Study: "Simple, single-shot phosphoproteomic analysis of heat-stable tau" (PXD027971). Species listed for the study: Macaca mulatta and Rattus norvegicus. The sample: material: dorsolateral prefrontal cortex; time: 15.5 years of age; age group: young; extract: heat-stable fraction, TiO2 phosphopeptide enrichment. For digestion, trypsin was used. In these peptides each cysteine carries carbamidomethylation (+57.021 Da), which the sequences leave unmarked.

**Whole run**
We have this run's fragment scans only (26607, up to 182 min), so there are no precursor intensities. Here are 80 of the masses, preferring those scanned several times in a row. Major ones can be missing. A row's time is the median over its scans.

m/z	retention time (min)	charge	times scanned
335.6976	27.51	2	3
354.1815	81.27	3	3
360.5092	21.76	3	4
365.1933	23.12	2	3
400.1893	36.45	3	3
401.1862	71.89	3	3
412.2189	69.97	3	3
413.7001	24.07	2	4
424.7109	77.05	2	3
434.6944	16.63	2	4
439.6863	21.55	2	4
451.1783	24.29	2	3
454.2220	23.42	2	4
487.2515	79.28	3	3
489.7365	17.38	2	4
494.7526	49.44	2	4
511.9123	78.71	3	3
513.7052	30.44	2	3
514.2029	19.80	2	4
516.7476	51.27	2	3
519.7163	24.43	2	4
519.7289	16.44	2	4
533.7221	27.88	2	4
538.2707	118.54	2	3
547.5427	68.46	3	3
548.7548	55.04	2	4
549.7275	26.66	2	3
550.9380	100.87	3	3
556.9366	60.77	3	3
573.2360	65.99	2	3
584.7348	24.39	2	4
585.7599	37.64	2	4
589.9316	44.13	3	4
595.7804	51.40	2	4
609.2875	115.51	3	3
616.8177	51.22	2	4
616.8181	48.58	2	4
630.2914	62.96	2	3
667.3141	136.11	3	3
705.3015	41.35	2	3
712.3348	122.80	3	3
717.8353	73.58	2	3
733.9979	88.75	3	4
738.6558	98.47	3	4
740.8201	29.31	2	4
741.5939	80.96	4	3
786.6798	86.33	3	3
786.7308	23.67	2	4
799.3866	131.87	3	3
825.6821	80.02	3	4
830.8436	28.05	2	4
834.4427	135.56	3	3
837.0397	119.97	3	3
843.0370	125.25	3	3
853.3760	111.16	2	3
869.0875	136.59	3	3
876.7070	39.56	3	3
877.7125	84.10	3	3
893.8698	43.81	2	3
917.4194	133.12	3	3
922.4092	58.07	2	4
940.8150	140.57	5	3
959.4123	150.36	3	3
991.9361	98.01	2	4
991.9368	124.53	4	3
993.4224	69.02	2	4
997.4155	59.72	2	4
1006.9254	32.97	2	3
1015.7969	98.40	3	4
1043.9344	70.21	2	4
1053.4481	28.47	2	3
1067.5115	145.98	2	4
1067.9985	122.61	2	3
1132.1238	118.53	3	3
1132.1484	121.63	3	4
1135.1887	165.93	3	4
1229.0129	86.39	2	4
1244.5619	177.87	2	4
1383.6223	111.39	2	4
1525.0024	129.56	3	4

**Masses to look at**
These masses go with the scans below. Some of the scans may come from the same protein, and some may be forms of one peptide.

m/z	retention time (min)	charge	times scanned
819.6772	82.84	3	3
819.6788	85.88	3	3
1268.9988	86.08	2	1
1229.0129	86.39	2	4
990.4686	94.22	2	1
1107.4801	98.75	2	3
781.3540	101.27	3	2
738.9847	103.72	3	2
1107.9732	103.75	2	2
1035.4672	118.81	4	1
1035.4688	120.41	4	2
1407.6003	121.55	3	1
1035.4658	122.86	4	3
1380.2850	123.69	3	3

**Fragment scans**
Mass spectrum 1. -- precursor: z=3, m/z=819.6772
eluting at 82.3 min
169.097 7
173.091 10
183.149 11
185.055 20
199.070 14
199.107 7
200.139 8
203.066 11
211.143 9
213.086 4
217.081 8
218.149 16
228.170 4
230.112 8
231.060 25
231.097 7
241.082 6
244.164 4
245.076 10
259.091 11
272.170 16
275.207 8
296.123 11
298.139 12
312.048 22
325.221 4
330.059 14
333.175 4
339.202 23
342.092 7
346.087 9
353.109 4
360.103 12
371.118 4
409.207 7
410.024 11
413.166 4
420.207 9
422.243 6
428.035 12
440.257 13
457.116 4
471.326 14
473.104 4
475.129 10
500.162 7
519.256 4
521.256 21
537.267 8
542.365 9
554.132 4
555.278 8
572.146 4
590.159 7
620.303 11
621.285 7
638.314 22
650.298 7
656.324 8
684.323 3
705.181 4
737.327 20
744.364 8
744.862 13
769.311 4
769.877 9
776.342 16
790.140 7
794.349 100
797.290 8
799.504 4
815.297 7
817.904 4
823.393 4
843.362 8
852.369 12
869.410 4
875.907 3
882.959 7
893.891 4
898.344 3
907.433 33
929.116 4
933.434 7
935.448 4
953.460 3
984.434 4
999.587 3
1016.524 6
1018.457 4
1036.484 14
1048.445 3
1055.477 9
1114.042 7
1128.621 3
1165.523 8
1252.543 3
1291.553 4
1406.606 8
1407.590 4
Best hit: ESPLQTPAEDGS(ph)EELGSETSDAK, 98%
Source protein: Microtubule-associated protein tau (MAPT, P57786)
Ions assigned: 218.149 -> y2, 333.175 -> y3, 420.207 -> y4, 521.256 -> y5, 650.298 -> y6, 737.327 -> y7, 794.349 -> y8, 907.433 -> y9, 1036.484 -> y10, 1165.523 -> y11, 217.081 -> b2, 555.278 -> b5, 656.324 -> b6, 953.460 -> b9, 200.139 -> y2-H2O, 776.342 -> y8-H2O, 1018.457 -> y10-H2O, 1291.553 -> y13-H3PO4, 1406.606 -> y14-H3PO4, 852.369 -> y17-H3PO4^2+, 199.070 -> b2-H2O, 296.123 -> b3-H2O, 409.207 -> b4-H2O, 537.267 -> b5-H2O, 638.314 -> b6-H2O, 935.448 -> b9-H2O, 298.139 -> int(PAE), 339.202 -> int(PLQ), 413.166 -> int(PAED)

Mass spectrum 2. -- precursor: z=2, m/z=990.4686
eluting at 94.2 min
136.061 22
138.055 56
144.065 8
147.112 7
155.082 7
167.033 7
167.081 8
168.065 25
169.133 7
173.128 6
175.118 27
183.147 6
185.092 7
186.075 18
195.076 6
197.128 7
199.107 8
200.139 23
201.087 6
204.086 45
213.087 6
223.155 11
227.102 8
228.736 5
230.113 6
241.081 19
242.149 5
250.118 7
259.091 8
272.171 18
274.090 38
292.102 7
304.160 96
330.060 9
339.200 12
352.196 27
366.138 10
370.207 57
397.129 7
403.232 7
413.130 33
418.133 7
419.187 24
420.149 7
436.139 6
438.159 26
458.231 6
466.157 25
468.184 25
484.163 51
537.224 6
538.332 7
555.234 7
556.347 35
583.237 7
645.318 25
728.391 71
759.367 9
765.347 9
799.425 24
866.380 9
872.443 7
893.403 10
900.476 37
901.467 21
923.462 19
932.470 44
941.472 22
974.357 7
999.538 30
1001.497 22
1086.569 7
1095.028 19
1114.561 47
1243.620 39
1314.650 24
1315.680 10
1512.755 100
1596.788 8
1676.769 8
Best hit: AKST(ph)PTAEDVTAPLVDER, 55% or AKS(ph)TPTAEDVTAPLVDER, 45%
These differ only in where the modification sits.
Source protein: Microtubule-associated protein tau (MAPT, P57786)
Ions assigned (top candidate): 175.118 -> y1, 304.160 -> y2, 419.187 -> y3, 728.391 -> y6, 799.425 -> y7, 900.476 -> y8, 999.538 -> y9, 1114.561 -> y10, 1243.620 -> y11, 1314.650 -> y12, 1512.755 -> y14, 200.139 -> b2, 468.184 -> b4, 1676.769 -> b16, 370.207 -> b4-H3PO4, 941.472 -> precursor-H3PO4^2+, 199.107 -> int(PT), 201.087 -> int(AE)

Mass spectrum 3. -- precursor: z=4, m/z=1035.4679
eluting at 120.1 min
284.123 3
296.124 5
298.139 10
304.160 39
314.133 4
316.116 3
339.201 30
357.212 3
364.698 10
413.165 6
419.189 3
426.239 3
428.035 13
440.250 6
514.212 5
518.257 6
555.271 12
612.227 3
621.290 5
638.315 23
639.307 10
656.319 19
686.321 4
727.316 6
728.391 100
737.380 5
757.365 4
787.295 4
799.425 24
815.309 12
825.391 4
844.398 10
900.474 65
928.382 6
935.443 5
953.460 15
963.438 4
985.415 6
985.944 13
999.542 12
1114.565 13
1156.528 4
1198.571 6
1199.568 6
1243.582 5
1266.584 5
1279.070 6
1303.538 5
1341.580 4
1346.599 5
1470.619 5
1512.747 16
Best hit: ESPLQTPAEDGSEELGSETSDAKST(ph)PTAEDVTAPLVDER, 30% or ESPLQTPAEDGSEELGSETSDAKS(ph)TPTAEDVTAPLVDER, 15% or ESPLQTPAEDGSEELGSETS(ph)DAKSTPTAEDVTAPLVDER, 15% or ESPLQTPAEDGSEELGS(ph)ETSDAKSTPTAEDVTAPLVDER, 15%
These differ only in where the modification sits.
Source protein: Microtubule-associated protein tau (MAPT, P57786), if the peptide is right
Ions assigned (top candidate): 304.160 -> y2, 419.189 -> y3, 518.257 -> y4, 728.391 -> y6, 364.698 -> y6^2+, 799.425 -> y7, 900.474 -> y8, 999.542 -> y9, 1114.565 -> y10, 1512.747 -> y14, 314.133 -> b3, 555.271 -> b5, 656.319 -> b6, 953.460 -> b9, 1341.580 -> b13, 1470.619 -> b14, 296.124 -> b3-H2O, 638.315 -> b6-H2O, 935.443 -> b9-H2O, 298.139 -> int(PAE), 339.201 -> int(PLQ), 413.165 -> int(PAED), 440.250 -> int(PLQT), 514.212 -> int(PTAED)

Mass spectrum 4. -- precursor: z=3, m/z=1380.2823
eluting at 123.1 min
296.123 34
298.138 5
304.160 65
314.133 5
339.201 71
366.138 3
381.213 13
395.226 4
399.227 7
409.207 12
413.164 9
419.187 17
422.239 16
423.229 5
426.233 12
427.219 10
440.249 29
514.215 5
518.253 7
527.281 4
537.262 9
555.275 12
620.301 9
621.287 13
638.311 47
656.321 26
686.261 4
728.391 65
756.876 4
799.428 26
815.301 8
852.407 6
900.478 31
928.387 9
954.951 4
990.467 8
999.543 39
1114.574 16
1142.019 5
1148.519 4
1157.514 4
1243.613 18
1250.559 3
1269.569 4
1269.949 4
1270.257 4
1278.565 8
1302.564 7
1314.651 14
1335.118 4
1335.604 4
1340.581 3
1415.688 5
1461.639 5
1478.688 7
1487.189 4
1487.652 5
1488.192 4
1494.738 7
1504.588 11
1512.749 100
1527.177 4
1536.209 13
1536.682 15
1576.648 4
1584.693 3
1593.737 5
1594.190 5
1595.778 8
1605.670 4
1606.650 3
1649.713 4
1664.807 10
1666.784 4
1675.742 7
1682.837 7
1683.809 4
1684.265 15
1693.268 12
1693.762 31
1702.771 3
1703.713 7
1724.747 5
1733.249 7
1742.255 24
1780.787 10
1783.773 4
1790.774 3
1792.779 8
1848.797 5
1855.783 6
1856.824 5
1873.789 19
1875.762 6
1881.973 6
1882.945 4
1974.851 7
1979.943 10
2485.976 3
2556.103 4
Best hit: ESPLQTPAEDGSEELGSETSDAKST(ph)PTAEDVTAPLVDER, 95%
Source protein: Microtubule-associated protein tau (MAPT, P57786)
Ions assigned: 304.160 -> y2, 419.187 -> y3, 518.253 -> y4, 728.391 -> y6, 799.428 -> y7, 900.478 -> y8, 999.543 -> y9, 1114.574 -> y10, 1243.613 -> y11, 1314.651 -> y12, 1415.688 -> y13, 1512.749 -> y14, 756.876 -> y14^2+, 1693.762 -> y15, 1780.787 -> y16, 954.951 -> y17^2+, 990.467 -> y18^2+, 1142.019 -> y21^2+, 1278.565 -> y24^2+, 1335.118 -> y25^2+, 1742.255 -> y33^2+, 1792.779 -> y34^2+, 314.133 -> b3, 427.219 -> b4, 555.275 -> b5, 656.321 -> b6, 1494.738 -> y14-H2O, 1595.778 -> y15-H3PO4, 1675.742 -> y15-H2O, 1269.569 -> y24-H2O^2+, 1487.189 -> y29-H3PO4^2+, 1527.177 -> y29-H2O^2+, 1584.693 -> y30-H2O^2+, 1693.268 -> y33-H3PO4^2+, 1733.249 -> y33-H2O^2+, 1783.773 -> y34-H2O^2+, 296.123 -> b3-H2O, 409.207 -> b4-H2O, 537.262 -> b5-H2O, 638.311 -> b6-H2O, 527.281 -> a5, 298.138 -> int(PAE), 339.201 -> int(PLQ), 413.164 -> int(PAED), 426.233 -> int(SPLQ), 440.249 -> int(PLQT), 514.215 -> int(PTAED)

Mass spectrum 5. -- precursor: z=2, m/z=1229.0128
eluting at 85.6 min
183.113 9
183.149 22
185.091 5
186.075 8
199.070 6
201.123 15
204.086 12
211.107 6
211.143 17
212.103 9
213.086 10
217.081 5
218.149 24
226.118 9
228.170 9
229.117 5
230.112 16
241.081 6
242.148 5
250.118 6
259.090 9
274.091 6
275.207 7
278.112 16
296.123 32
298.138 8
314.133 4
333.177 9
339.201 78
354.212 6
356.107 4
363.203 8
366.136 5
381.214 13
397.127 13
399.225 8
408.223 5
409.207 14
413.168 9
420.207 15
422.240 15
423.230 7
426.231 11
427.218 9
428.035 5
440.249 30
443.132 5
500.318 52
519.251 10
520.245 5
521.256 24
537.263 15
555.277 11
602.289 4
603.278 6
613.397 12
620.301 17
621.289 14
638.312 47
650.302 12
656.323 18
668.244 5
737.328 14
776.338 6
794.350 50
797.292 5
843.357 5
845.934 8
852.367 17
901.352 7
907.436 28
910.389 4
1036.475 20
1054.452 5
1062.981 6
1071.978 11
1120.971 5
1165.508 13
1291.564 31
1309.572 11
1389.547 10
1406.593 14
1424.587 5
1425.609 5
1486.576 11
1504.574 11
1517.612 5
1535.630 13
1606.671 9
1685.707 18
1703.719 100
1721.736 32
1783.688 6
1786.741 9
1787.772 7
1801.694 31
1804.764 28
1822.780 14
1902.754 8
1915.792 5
The same neutral mass as scan 1, in a different charge state, but 3 min later. Recurring here: scan 1's y3, y4, y5, y6, y7, y8, y9 and y10.
Best hit: ESPLQTPAEDGS(ph)EELGSETSDAK, 99%
Source protein: Microtubule-associated protein tau (MAPT, P57786)
Ions assigned: 218.149 -> y2, 333.177 -> y3, 420.207 -> y4, 521.256 -> y5, 650.302 -> y6, 737.328 -> y7, 794.350 -> y8, 907.436 -> y9, 1036.475 -> y10, 1389.547 -> y13, 1504.574 -> y14, 1801.694 -> y17, 901.352 -> y17^2+, 1902.754 -> y18, 1120.971 -> y21^2+, 217.081 -> b2, 314.133 -> b3, 427.218 -> b4, 555.277 -> b5, 656.323 -> b6, 201.123 -> y2-NH3, 776.338 -> y8-H2O, 1291.564 -> y13-H3PO4, 1406.593 -> y14-H3PO4, 1535.630 -> y15-H3PO4, 1606.671 -> y16-H3PO4, 1703.719 -> y17-H3PO4, 1783.688 -> y17-H2O, 852.367 -> y17-H3PO4^2+, 1804.764 -> y18-H3PO4, 1071.978 -> y21-H3PO4^2+, 199.070 -> b2-H2O, 296.123 -> b3-H2O, 409.207 -> b4-H2O, 537.263 -> b5-H2O, 638.312 -> b6-H2O, 399.225 -> a4, 183.149 -> int(PL-CO), 185.091 -> int(SP), 211.143 -> int(PL), 212.103 -> int(QT-H2O), 230.112 -> int(QT), 241.081 -> int(EE-H2O), 242.148 -> int(LQ), 259.090 -> int(EE), 298.138 -> int(PAE), 339.201 -> int(PLQ), 413.168 -> int(PAED), 426.231 -> int(SPLQ), 440.249 -> int(PLQT)

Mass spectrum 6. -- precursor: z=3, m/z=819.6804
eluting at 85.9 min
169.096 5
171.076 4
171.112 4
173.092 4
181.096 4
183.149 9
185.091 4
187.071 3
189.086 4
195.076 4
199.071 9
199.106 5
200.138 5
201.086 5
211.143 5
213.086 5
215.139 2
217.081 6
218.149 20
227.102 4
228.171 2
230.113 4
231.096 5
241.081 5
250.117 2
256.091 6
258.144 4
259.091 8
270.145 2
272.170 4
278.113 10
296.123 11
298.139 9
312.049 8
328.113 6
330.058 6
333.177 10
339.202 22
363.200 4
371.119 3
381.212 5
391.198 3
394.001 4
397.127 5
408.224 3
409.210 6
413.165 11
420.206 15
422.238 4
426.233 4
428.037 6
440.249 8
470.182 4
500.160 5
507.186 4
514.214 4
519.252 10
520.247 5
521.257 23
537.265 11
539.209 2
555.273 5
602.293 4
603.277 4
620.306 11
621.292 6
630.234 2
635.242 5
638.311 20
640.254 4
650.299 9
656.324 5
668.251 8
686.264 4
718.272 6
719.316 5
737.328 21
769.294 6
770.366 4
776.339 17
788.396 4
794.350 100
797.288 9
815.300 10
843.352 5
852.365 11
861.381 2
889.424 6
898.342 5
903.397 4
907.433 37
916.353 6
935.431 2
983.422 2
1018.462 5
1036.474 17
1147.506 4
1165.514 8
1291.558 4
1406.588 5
Same neutral mass as scan 5, in a different charge state and at about the same time. Recurring here: that scan's y3, y4, y5, y6, y7, y8, y9 and y10.
Best hit: ESPLQTPAEDGS(ph)EELGSETSDAK, 80% or ES(ph)PLQTPAEDGSEELGSETSDAK, 10% or ESPLQT(ph)PAEDGSEELGSETSDAK, 5%
These differ only in where the modification sits.
Source protein: Microtubule-associated protein tau (MAPT, P57786)
Ions assigned (top candidate): 218.149 -> y2, 333.177 -> y3, 420.206 -> y4, 521.257 -> y5, 650.299 -> y6, 737.328 -> y7, 794.350 -> y8, 907.433 -> y9, 1036.474 -> y10, 1165.514 -> y11, 217.081 -> b2, 555.273 -> b5, 656.324 -> b6, 200.138 -> y2-H2O, 719.316 -> y7-H2O, 776.339 -> y8-H2O, 889.424 -> y9-H2O, 1018.462 -> y10-H2O, 1147.506 -> y11-H2O, 1291.558 -> y13-H3PO4, 686.264 -> y13-H2O^2+, 1406.588 -> y14-H3PO4, 852.365 -> y17-H3PO4^2+, 199.071 -> b2-H2O, 296.123 -> b3-H2O, 409.210 -> b4-H2O, 537.265 -> b5-H2O, 638.311 -> b6-H2O, 935.431 -> b9-H2O, 189.086 -> a2, 169.096 -> int(PA), 171.112 -> int(LG), 173.092 -> int(AE-CO), 181.096 -> int(TP-H2O), 183.149 -> int(PL-CO), 185.091 -> int(SP), 187.071 -> int(DA), 199.106 -> int(TP), 201.086 -> int(AE), 211.143 -> int(PL), 213.086 -> int(ET-H2O), 230.113 -> int(QT), 231.096 -> int(ET), 241.081 -> int(EE-H2O), 258.144 -> int(LGS), 259.091 -> int(EE), 270.145 -> int(TPA), 298.139 -> int(PAE), 339.202 -> int(PLQ), 413.165 -> int(PAED), 426.233 -> int(SPLQ), 440.249 -> int(PLQT)

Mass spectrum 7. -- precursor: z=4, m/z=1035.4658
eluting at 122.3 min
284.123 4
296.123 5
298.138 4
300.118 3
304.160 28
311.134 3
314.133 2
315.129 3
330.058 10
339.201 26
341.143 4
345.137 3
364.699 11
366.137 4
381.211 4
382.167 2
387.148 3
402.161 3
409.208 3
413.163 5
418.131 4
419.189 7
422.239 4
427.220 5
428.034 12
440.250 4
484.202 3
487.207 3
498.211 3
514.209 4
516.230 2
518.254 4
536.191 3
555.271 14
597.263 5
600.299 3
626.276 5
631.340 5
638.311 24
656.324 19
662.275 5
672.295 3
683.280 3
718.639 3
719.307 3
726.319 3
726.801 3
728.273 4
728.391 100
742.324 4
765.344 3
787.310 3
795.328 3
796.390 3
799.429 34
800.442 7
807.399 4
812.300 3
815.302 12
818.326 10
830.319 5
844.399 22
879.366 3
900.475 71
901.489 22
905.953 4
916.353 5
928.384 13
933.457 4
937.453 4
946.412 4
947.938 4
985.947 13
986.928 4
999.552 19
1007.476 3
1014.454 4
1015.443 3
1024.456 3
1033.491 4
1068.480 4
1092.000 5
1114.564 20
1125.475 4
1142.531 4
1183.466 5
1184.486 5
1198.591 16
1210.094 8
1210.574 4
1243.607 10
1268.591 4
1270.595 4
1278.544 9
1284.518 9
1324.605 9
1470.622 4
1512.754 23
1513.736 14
Best hit: ESPLQTPAEDGSEELGSETSDAKS(ph)TPTAEDVTAPLVDER, 40% or ESPLQTPAEDGSEELGSETSDAKST(ph)PTAEDVTAPLVDER, 15% or ESPLQTPAEDGSEELGSETS(ph)DAKSTPTAEDVTAPLVDER, 15% or ESPLQTPAEDGSEELGS(ph)ETSDAKSTPTAEDVTAPLVDER, 15%
These differ only in where the modification sits.
Source protein: Microtubule-associated protein tau (MAPT, P57786)
Ions assigned (top candidate): 304.160 -> y2, 419.189 -> y3, 518.254 -> y4, 631.340 -> y5, 728.391 -> y6, 364.699 -> y6^2+, 799.429 -> y7, 900.475 -> y8, 999.552 -> y9, 1114.564 -> y10, 1243.607 -> y11, 1512.754 -> y14, 807.399 -> y15^2+, 1024.456 -> y29^3+, 314.133 -> b3, 427.220 -> b4, 555.271 -> b5, 656.324 -> b6, 1068.480 -> b10, 1470.622 -> b14, 402.161 -> y3-NH3, 905.953 -> y17-H3PO4^2+, 296.123 -> b3-H2O, 409.208 -> b4-H2O, 638.311 -> b6-H2O, 298.138 -> int(PAE), 339.201 -> int(PLQ), 413.163 -> int(PAED), 440.250 -> int(PLQT), 514.209 -> int(PTAED)

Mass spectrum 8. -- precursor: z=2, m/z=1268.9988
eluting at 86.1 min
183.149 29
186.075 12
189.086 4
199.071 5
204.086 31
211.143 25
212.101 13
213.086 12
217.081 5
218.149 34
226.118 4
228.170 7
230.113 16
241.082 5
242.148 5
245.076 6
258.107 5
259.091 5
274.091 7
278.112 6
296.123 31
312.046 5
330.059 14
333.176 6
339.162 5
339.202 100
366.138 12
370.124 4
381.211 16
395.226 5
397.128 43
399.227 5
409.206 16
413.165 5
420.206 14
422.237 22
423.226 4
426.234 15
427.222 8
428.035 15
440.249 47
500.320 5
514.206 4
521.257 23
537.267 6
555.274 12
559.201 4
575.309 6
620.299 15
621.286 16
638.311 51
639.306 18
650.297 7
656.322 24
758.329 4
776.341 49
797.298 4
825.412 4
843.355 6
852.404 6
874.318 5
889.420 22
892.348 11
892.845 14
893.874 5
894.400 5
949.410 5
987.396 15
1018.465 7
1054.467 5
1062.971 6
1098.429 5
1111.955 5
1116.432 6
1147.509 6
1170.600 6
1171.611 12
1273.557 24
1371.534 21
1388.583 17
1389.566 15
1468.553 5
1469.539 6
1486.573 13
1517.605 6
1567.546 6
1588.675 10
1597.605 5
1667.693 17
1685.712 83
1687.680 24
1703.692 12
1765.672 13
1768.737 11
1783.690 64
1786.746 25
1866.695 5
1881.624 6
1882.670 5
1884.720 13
Against scan 5, the neutral mass is about 79.97 Da heavier. Recurring here: that scan's b4, b5, b6, y2, y3, y4, y5 and y6. Moved by the same mass: that scan's y8 to 874.318, y9 to 987.396, y10 to 1116.432.
Best hit: ESPLQTPAEDGS(ph)EELGS(ph)ETSDAK, 99%
Source protein: Microtubule-associated protein tau (MAPT, P57786)
Ions assigned: 218.149 -> y2, 333.176 -> y3, 420.206 -> y4, 521.257 -> y5, 650.297 -> y6, 874.318 -> y8, 987.396 -> y9, 1116.432 -> y10, 217.081 -> b2, 427.222 -> b4, 555.274 -> b5, 656.322 -> b6, 776.341 -> y8-H3PO4, 889.420 -> y9-H3PO4, 1018.465 -> y10-H3PO4, 1098.429 -> y10-H2O, 1147.509 -> y11-H3PO4, 1371.534 -> y13-H3PO4, 1783.690 -> y17-H3PO4, 892.348 -> y17-H3PO4^2+, 1884.720 -> y18-H3PO4, 1111.955 -> y21-H3PO4^2+, 199.071 -> b2-H2O, 296.123 -> b3-H2O, 409.206 -> b4-H2O, 537.267 -> b5-H2O, 638.311 -> b6-H2O, 189.086 -> a2, 339.202 -> int(PLQ), 413.165 -> int(PAED), 426.234 -> int(SPLQ), 440.249 -> int(PLQT), 892.845 -> y17-H3PO4^2+ 13C

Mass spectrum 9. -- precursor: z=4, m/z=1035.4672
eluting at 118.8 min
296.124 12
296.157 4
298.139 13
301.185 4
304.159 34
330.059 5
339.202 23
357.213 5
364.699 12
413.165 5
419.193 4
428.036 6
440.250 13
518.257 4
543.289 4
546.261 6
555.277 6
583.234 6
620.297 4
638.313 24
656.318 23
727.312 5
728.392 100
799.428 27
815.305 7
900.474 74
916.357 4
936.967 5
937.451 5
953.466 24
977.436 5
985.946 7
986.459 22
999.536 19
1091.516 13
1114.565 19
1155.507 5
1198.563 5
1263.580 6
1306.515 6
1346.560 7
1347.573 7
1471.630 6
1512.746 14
Best hit: ESPLQTPAEDGSEELGSETSDAKST(ph)PTAEDVTAPLVDER, 25% or ESPLQTPAEDGSEELGSETSDAKS(ph)TPTAEDVTAPLVDER, 15% or ESPLQTPAEDGSEELGSETS(ph)DAKSTPTAEDVTAPLVDER, 15% or ESPLQTPAEDGSEELGS(ph)ETSDAKSTPTAEDVTAPLVDER, 15%
These differ only in where the modification sits.
Source protein: Microtubule-associated protein tau (MAPT, P57786), if the peptide is right
Ions assigned (top candidate): 304.159 -> y2, 419.193 -> y3, 518.257 -> y4, 728.392 -> y6, 364.699 -> y6^2+, 799.428 -> y7, 900.474 -> y8, 999.536 -> y9, 1114.565 -> y10, 1512.746 -> y14, 1091.516 -> y20^2+, 555.277 -> b5, 656.318 -> b6, 953.466 -> b9, 296.124 -> b3-H2O, 638.313 -> b6-H2O, 298.139 -> int(PAE), 339.202 -> int(PLQ), 413.165 -> int(PAED), 440.250 -> int(PLQT)

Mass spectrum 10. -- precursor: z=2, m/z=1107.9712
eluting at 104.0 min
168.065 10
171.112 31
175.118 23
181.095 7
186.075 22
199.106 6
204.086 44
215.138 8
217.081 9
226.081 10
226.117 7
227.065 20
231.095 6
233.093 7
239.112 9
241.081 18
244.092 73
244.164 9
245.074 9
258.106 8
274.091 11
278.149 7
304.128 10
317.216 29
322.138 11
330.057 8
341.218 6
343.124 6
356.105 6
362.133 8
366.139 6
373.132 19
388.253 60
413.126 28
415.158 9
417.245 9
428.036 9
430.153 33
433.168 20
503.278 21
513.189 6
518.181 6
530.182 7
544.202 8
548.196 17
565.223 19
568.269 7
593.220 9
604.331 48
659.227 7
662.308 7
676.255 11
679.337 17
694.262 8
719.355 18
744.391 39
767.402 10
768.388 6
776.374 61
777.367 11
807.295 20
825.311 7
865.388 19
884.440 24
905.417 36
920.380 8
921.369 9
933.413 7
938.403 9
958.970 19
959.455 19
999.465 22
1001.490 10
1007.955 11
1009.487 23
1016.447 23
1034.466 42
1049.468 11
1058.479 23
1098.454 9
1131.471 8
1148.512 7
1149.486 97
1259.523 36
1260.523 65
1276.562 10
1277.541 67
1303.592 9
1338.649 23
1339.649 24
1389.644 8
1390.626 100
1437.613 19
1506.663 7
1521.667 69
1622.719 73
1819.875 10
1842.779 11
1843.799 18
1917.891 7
Best hit: DQEGYTMLQDQ(deam)EGDTDAGLK, 99%
Source protein: Microtubule-associated protein tau (MAPT, P57786)
Ions assigned: 317.216 -> y3, 388.253 -> y4, 503.278 -> y5, 604.331 -> y6, 719.355 -> y7, 776.374 -> y8, 905.417 -> y9, 1034.466 -> y10, 1149.486 -> y11, 1277.541 -> y12, 1390.626 -> y13, 1521.667 -> y14, 1622.719 -> y15, 1842.779 -> y17, 244.092 -> b2, 373.132 -> b3, 430.153 -> b4, 593.220 -> b5, 694.262 -> b6, 825.311 -> b7, 938.403 -> b8, 1016.447 -> y10-H2O, 1131.471 -> y11-H2O, 1259.523 -> y12-H2O, 1260.523 -> y12-NH3, 226.081 -> b2-H2O, 227.065 -> b2-NH3, 356.105 -> b3-NH3, 413.126 -> b4-NH3, 676.255 -> b6-H2O, 807.295 -> b7-H2O, 920.380 -> b8-H2O, 921.369 -> b8-NH3, 565.223 -> a5, 171.112 -> int(GL), 217.081 -> int(DT), 233.093 -> int(TM), 245.074 -> int(DQ(deam)), 258.106 -> int(QE), 304.128 -> int(GYT-H2O), 322.138 -> int(GYT)

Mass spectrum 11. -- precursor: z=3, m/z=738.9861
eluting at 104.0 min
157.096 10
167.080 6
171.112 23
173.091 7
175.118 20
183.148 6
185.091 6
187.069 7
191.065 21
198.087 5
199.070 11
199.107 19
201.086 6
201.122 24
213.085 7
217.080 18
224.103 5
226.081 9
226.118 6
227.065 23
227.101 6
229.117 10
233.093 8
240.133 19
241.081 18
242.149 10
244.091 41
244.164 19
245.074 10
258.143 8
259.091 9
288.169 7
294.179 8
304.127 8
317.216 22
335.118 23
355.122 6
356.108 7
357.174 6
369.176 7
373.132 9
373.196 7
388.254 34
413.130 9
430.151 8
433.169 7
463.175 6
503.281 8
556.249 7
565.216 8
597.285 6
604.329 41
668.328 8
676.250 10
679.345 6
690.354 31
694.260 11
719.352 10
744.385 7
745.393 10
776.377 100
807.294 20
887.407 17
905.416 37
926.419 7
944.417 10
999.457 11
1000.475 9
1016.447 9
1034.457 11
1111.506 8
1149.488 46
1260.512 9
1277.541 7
Same neutral mass as scan 10, in a different charge state and at about the same time. The peaks in common include that scan's y5, y6, y7, y8, y9, y10, y11 and y12.
Best hit: DQEGYTMLQDQ(deam)EGDTDAGLK, 95%
Source protein: Microtubule-associated protein tau (MAPT, P57786)
Ions assigned: 317.216 -> y3, 388.254 -> y4, 503.281 -> y5, 604.329 -> y6, 719.352 -> y7, 776.377 -> y8, 905.416 -> y9, 1034.457 -> y10, 1149.488 -> y11, 1277.541 -> y12, 244.091 -> b2, 373.132 -> b3, 430.151 -> b4, 694.260 -> b6, 887.407 -> y9-H2O, 1016.447 -> y10-H2O, 1260.512 -> y12-NH3, 226.081 -> b2-H2O, 227.065 -> b2-NH3, 355.122 -> b3-H2O, 356.108 -> b3-NH3, 413.130 -> b4-NH3, 676.250 -> b6-H2O, 807.294 -> b7-H2O, 171.112 -> int(GL), 187.069 -> int(EG), 199.070 -> int(DT-H2O), 217.080 -> int(DT), 233.093 -> int(TM), 241.081 -> int(Q(deam)E-H2O), 242.149 -> int(LQ), 245.074 -> int(DQ(deam)), 259.091 -> int(Q(deam)E), 357.174 -> int(LQD)

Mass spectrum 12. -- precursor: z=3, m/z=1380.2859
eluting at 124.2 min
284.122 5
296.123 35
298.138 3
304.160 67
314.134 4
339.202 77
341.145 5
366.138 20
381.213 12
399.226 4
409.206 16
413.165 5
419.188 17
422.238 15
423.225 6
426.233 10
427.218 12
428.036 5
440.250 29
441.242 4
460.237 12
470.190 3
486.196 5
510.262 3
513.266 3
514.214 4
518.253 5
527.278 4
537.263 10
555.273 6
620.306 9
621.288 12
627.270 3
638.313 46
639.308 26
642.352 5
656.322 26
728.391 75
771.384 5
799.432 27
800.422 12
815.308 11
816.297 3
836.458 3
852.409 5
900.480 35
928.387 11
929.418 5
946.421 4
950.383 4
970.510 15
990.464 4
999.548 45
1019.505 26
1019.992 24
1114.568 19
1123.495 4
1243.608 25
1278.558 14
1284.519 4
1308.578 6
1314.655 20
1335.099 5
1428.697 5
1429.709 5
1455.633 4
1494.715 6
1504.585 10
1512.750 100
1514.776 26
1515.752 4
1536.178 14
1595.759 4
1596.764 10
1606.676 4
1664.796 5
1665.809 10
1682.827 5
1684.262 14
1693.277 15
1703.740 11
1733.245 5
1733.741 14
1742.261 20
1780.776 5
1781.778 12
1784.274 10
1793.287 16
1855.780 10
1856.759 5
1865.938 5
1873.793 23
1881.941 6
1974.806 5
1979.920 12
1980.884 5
Same precursor as scan 4. Recurring here: scan 4's y11, y12, y14, y16, y18^2+, y24^2+, y25^2+ and y33^2+.
Best hit: ESPLQTPAEDGSEELGSETSDAKST(ph)PTAEDVTAPLVDER, 70% or ESPLQTPAEDGSEELGSETSDAKS(ph)TPTAEDVTAPLVDER, 25%
These differ only in where the modification sits.
Source protein: Microtubule-associated protein tau (MAPT, P57786)
Ions assigned (top candidate): 304.160 -> y2, 419.188 -> y3, 518.253 -> y4, 728.391 -> y6, 799.432 -> y7, 900.480 -> y8, 999.548 -> y9, 1114.568 -> y10, 1243.608 -> y11, 1314.655 -> y12, 1512.750 -> y14, 1780.776 -> y16, 1979.920 -> y18, 990.464 -> y18^2+, 1278.558 -> y24^2+, 1335.099 -> y25^2+, 1536.178 -> y29^2+, 1742.261 -> y33^2+, 314.134 -> b3, 427.218 -> b4, 555.273 -> b5, 656.322 -> b6, 1494.715 -> y14-H2O, 1595.759 -> y15-H3PO4, 1682.827 -> y16-H3PO4, 946.421 -> y17-NH3^2+, 1881.941 -> y18-H3PO4, 1455.633 -> y27-NH3^2+, 1693.277 -> y33-H3PO4^2+, 1733.245 -> y33-H2O^2+, 1733.741 -> y33-NH3^2+, 1784.274 -> y34-NH3^2+, 296.123 -> b3-H2O, 409.206 -> b4-H2O, 537.263 -> b5-H2O, 638.313 -> b6-H2O, 639.308 -> b6-NH3, 527.278 -> a5, 298.138 -> int(PAE), 339.202 -> int(PLQ), 413.165 -> int(PAED), 426.233 -> int(SPLQ), 440.250 -> int(PLQT), 470.190 -> int(PAEDG), 514.214 -> int(PTAED)

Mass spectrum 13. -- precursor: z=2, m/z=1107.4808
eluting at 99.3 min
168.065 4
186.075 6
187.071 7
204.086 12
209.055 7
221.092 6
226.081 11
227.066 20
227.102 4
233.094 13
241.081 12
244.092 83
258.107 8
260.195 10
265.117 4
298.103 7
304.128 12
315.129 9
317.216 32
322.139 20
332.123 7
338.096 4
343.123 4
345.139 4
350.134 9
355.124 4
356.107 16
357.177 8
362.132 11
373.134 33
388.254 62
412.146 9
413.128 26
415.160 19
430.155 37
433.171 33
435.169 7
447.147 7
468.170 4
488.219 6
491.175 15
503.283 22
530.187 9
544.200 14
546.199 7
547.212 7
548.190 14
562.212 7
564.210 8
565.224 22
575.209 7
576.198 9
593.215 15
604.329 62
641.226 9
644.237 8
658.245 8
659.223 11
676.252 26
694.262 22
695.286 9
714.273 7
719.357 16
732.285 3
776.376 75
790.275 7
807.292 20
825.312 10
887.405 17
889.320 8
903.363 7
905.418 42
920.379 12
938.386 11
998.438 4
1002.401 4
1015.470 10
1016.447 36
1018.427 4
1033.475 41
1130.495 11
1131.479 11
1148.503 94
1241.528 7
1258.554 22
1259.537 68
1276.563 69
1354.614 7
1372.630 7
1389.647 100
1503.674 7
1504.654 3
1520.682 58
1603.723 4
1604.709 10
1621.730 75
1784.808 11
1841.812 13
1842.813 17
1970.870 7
Compared with scan 10, this peptide measures about 0.98 Da lighter. Recurring here: scan 10's b8, y3, y4, y5, y6, y7, y8 and y9. Moved by the same mass: scan 10's y10 to 1033.475, y11 to 1148.503, y12 to 1276.563, y13 to 1389.647, y14 to 1520.682.
Best hit: DQEGYTMLQDQEGDTDAGLK, 99%
Source protein: Microtubule-associated protein tau (MAPT, P57786)
Ions assigned: 260.195 -> y2, 317.216 -> y3, 388.254 -> y4, 503.283 -> y5, 604.329 -> y6, 719.357 -> y7, 776.376 -> y8, 905.418 -> y9, 1033.475 -> y10, 1148.503 -> y11, 1276.563 -> y12, 1389.647 -> y13, 1520.682 -> y14, 1621.730 -> y15, 1784.808 -> y16, 1841.812 -> y17, 1970.870 -> y18, 244.092 -> b2, 373.134 -> b3, 430.155 -> b4, 593.215 -> b5, 694.262 -> b6, 825.312 -> b7, 938.386 -> b8, 887.405 -> y9-H2O, 1015.470 -> y10-H2O, 1016.447 -> y10-NH3, 1130.495 -> y11-H2O, 1131.479 -> y11-NH3, 1258.554 -> y12-H2O, 1259.537 -> y12-NH3, 1372.630 -> y13-NH3, 1503.674 -> y14-NH3, 1603.723 -> y15-H2O, 1604.709 -> y15-NH3, 226.081 -> b2-H2O, 227.066 -> b2-NH3, 355.124 -> b3-H2O, 356.107 -> b3-NH3, 412.146 -> b4-H2O, 413.128 -> b4-NH3, 575.209 -> b5-H2O, 576.198 -> b5-NH3, 676.252 -> b6-H2O, 807.292 -> b7-H2O, 920.379 -> b8-H2O, 345.139 -> a3, 565.224 -> a5, 187.071 -> int(EG), 221.092 -> int(GY), 233.094 -> int(TM), 258.107 -> int(QE), 265.117 -> int(YT), 304.128 -> int(GYT-H2O), 315.129 -> int(QEG), 322.139 -> int(GYT), 332.123 -> int(EGY-H2O), 350.134 -> int(EGY), 357.177 -> int(LQD), 488.219 -> int(MLQD), 1842.813 -> y17 13C

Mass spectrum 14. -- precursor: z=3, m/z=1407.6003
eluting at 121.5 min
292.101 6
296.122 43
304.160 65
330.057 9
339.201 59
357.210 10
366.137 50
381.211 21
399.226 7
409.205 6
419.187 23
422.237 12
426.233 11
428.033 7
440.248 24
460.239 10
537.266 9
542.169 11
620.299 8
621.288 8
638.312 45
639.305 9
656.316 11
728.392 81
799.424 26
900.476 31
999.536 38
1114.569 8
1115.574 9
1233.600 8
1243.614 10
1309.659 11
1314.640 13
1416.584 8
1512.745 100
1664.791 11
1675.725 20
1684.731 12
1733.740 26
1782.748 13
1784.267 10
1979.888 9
Best hit: ESPLQTPAEDGS(ph)EELGSETSDAKST(ph)PTAEDVTAPLVDER isolated at M+2, 15% or ESPLQTPAEDGSEELGS(ph)ETSDAKST(ph)PTAEDVTAPLVDER isolated at M+2, 10% or ESPLQTPAEDGSEELGSETS(ph)DAKST(ph)PTAEDVTAPLVDER isolated at M+2, 10% or ESPLQTPAEDGSEELGSETSDAKS(ph)T(ph)PTAEDVTAPLVDER isolated at M+2, 5%
These differ only in where the modification sits.
Source protein: Microtubule-associated protein tau (MAPT, P57786), if the peptide is right
Ions assigned (top candidate): 304.160 -> y2, 419.187 -> y3, 728.392 -> y6, 799.424 -> y7, 900.476 -> y8, 999.536 -> y9, 1114.569 -> y10, 1243.614 -> y11, 1314.640 -> y12, 1512.745 -> y14, 1979.888 -> y18, 1733.740 -> y32^2+, 656.316 -> b6, 1675.725 -> y15-H2O, 1684.731 -> y32-H3PO4^2+, 296.122 -> b3-H2O, 409.205 -> b4-H2O, 537.266 -> b5-H2O, 638.312 -> b6-H2O, 639.305 -> b6-NH3, 339.201 -> int(PLQ), 426.233 -> int(SPLQ), 440.248 -> int(PLQT), 1115.574 -> y10 13C

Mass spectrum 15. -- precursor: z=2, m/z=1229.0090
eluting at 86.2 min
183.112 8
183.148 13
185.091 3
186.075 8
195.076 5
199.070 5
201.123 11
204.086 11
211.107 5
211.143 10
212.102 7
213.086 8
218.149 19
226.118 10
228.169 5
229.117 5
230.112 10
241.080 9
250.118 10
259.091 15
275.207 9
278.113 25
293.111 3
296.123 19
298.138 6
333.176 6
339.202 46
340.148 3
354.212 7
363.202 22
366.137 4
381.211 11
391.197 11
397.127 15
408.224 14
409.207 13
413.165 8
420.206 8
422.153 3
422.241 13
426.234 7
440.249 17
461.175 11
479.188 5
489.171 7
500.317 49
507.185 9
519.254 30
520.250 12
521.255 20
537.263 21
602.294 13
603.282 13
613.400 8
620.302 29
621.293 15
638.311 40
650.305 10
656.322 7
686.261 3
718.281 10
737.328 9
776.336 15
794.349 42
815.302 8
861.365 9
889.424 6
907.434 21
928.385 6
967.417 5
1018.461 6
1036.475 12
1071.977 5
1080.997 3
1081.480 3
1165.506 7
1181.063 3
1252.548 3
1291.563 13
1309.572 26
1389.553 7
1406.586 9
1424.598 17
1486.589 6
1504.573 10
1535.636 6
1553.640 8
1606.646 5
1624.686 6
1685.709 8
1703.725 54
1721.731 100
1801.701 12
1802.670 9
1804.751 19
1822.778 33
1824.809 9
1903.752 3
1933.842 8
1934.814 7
The same neutral mass as scan 1, in a different charge state, but 4 min later. A modification may sit on another residue here, which would move the fragments between the two sites. Shared peaks include scan 1's y2, y3, y4, y5, y7, y8, y9 and y10.
Best hit: ES(ph)PLQTPAEDGSEELGSETSDAK, 99%
Source protein: Microtubule-associated protein tau (MAPT, P57786)
Ions assigned: 218.149 -> y2, 333.176 -> y3, 420.206 -> y4, 521.255 -> y5, 737.328 -> y7, 794.349 -> y8, 907.434 -> y9, 1036.475 -> y10, 1252.548 -> y12, 1309.572 -> y13, 1424.598 -> y14, 1553.640 -> y15, 1624.686 -> y16, 1721.731 -> y17, 861.365 -> y17^2+, 1822.778 -> y18, 1080.997 -> y21^2+, 507.185 -> b4, 201.123 -> y2-NH3, 776.336 -> y8-H2O, 889.424 -> y9-H2O, 1018.461 -> y10-H2O, 1291.563 -> y13-H2O, 1406.586 -> y14-H2O, 1535.636 -> y15-H2O, 1703.725 -> y17-H2O, 1804.751 -> y18-H2O, 1071.977 -> y21-H2O^2+, 199.070 -> b2-H3PO4, 296.123 -> b3-H3PO4, 409.207 -> b4-H3PO4, 489.171 -> b4-H2O, 537.263 -> b5-H3PO4, 638.311 -> b6-H3PO4, 718.281 -> b6-H2O, 479.188 -> a4, 183.148 -> int(PL-CO), 211.143 -> int(PL), 212.102 -> int(QT-H2O), 230.112 -> int(QT), 241.080 -> int(EE-H2O), 259.091 -> int(EE), 298.138 -> int(PAE), 339.202 -> int(PLQ), 413.165 -> int(PAED), 440.249 -> int(PLQT)

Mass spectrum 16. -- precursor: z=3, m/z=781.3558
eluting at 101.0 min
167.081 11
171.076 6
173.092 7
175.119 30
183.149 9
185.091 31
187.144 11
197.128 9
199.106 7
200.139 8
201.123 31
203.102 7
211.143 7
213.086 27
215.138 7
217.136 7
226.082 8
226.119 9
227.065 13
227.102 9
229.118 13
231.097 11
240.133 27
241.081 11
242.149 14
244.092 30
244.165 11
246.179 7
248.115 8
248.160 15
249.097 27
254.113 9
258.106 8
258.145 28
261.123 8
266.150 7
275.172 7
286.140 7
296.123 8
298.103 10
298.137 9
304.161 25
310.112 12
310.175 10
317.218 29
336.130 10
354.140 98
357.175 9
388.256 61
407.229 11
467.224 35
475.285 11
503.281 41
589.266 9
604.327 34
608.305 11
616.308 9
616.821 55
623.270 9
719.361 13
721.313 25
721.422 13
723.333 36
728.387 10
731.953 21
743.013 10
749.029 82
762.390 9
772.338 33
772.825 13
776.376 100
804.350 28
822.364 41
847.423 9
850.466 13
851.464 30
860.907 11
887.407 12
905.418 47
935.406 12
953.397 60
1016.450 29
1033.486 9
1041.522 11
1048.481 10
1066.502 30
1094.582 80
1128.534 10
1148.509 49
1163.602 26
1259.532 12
Against scan 13, the neutral mass is about 128.10 Da heavier. Shared peaks include that scan's y4, y5, y6, y7, y8, y9, y10 and y11. Shifted by that mass: scan 13's b5 to 721.313 (b6 here), b6 to 822.364 (b7 here), b7 to 953.397 (b8 here), b8 to 1066.502 (b9 here).
Best hit: KDQEGYTMLQDQEGDTDAGLK, 99%
Source protein: Microtubule-associated protein tau (MAPT, P57786)
Ions assigned: 317.218 -> y3, 388.256 -> y4, 503.281 -> y5, 604.327 -> y6, 719.361 -> y7, 776.376 -> y8, 905.418 -> y9, 1033.486 -> y10, 1148.509 -> y11, 721.313 -> b6, 822.364 -> b7, 953.397 -> b8, 1066.502 -> b9, 887.407 -> y9-H2O, 1016.450 -> y10-NH3, 1259.532 -> y12-NH3, 226.119 -> b2-H2O, 227.102 -> b2-NH3, 804.350 -> b7-H2O, 935.406 -> b8-H2O, 1048.481 -> b9-H2O, 589.266 -> b10-NH3^2+, 242.149 -> int(AGL), 244.092 -> int(DAG), 357.175 -> int(LQD)

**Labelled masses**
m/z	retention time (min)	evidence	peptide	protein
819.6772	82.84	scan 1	ESPLQTPAEDGS(ph)EELGSETSDAK	MAPT
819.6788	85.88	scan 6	ESPLQTPAEDGS(ph)EELGSETSDAK (site uncertain)	MAPT
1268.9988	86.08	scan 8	ESPLQTPAEDGS(ph)EELGS(ph)ETSDAK	MAPT
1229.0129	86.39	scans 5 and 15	ESPLQTPAEDGS(ph)EELGSETSDAK	MAPT
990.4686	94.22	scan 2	AKST(ph)PTAEDVTAPLVDER (site uncertain)	MAPT
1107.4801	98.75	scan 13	DQEGYTMLQDQEGDTDAGLK	MAPT
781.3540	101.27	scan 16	KDQEGYTMLQDQEGDTDAGLK	MAPT
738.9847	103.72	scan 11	DQEGYTMLQDQ(deam)EGDTDAGLK	MAPT
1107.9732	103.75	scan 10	DQEGYTMLQDQ(deam)EGDTDAGLK	MAPT
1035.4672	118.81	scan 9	ESPLQTPAEDGSEELGSETSDAKST(ph)PTAEDVTAPLVDER (only a guess)	MAPT, if the peptide is right
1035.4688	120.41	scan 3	ESPLQTPAEDGSEELGSETSDAKST(ph)PTAEDVTAPLVDER (only a guess)	MAPT, if the peptide is right
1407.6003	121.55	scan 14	ESPLQTPAEDGS(ph)EELGSETSDAKST(ph)PTAEDVTAPLVDER isolated at M+2 (only a guess)	MAPT, if the peptide is right
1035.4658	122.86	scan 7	ESPLQTPAEDGSEELGSETSDAKS(ph)TPTAEDVTAPLVDER (site uncertain)	MAPT
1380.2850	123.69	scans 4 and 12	ESPLQTPAEDGSEELGSETSDAKST(ph)PTAEDVTAPLVDER	MAPT

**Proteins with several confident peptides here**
- Scans 1, 2, 4, 5, 6, 7, 8, 10, 11, 12, 13, 15 and 16: 5 peptides of Microtubule-associated protein tau (MAPT, P57786). These scans cover residues 24-83 of its 459 residues. Scans 3, 9 and 14 may belong here too.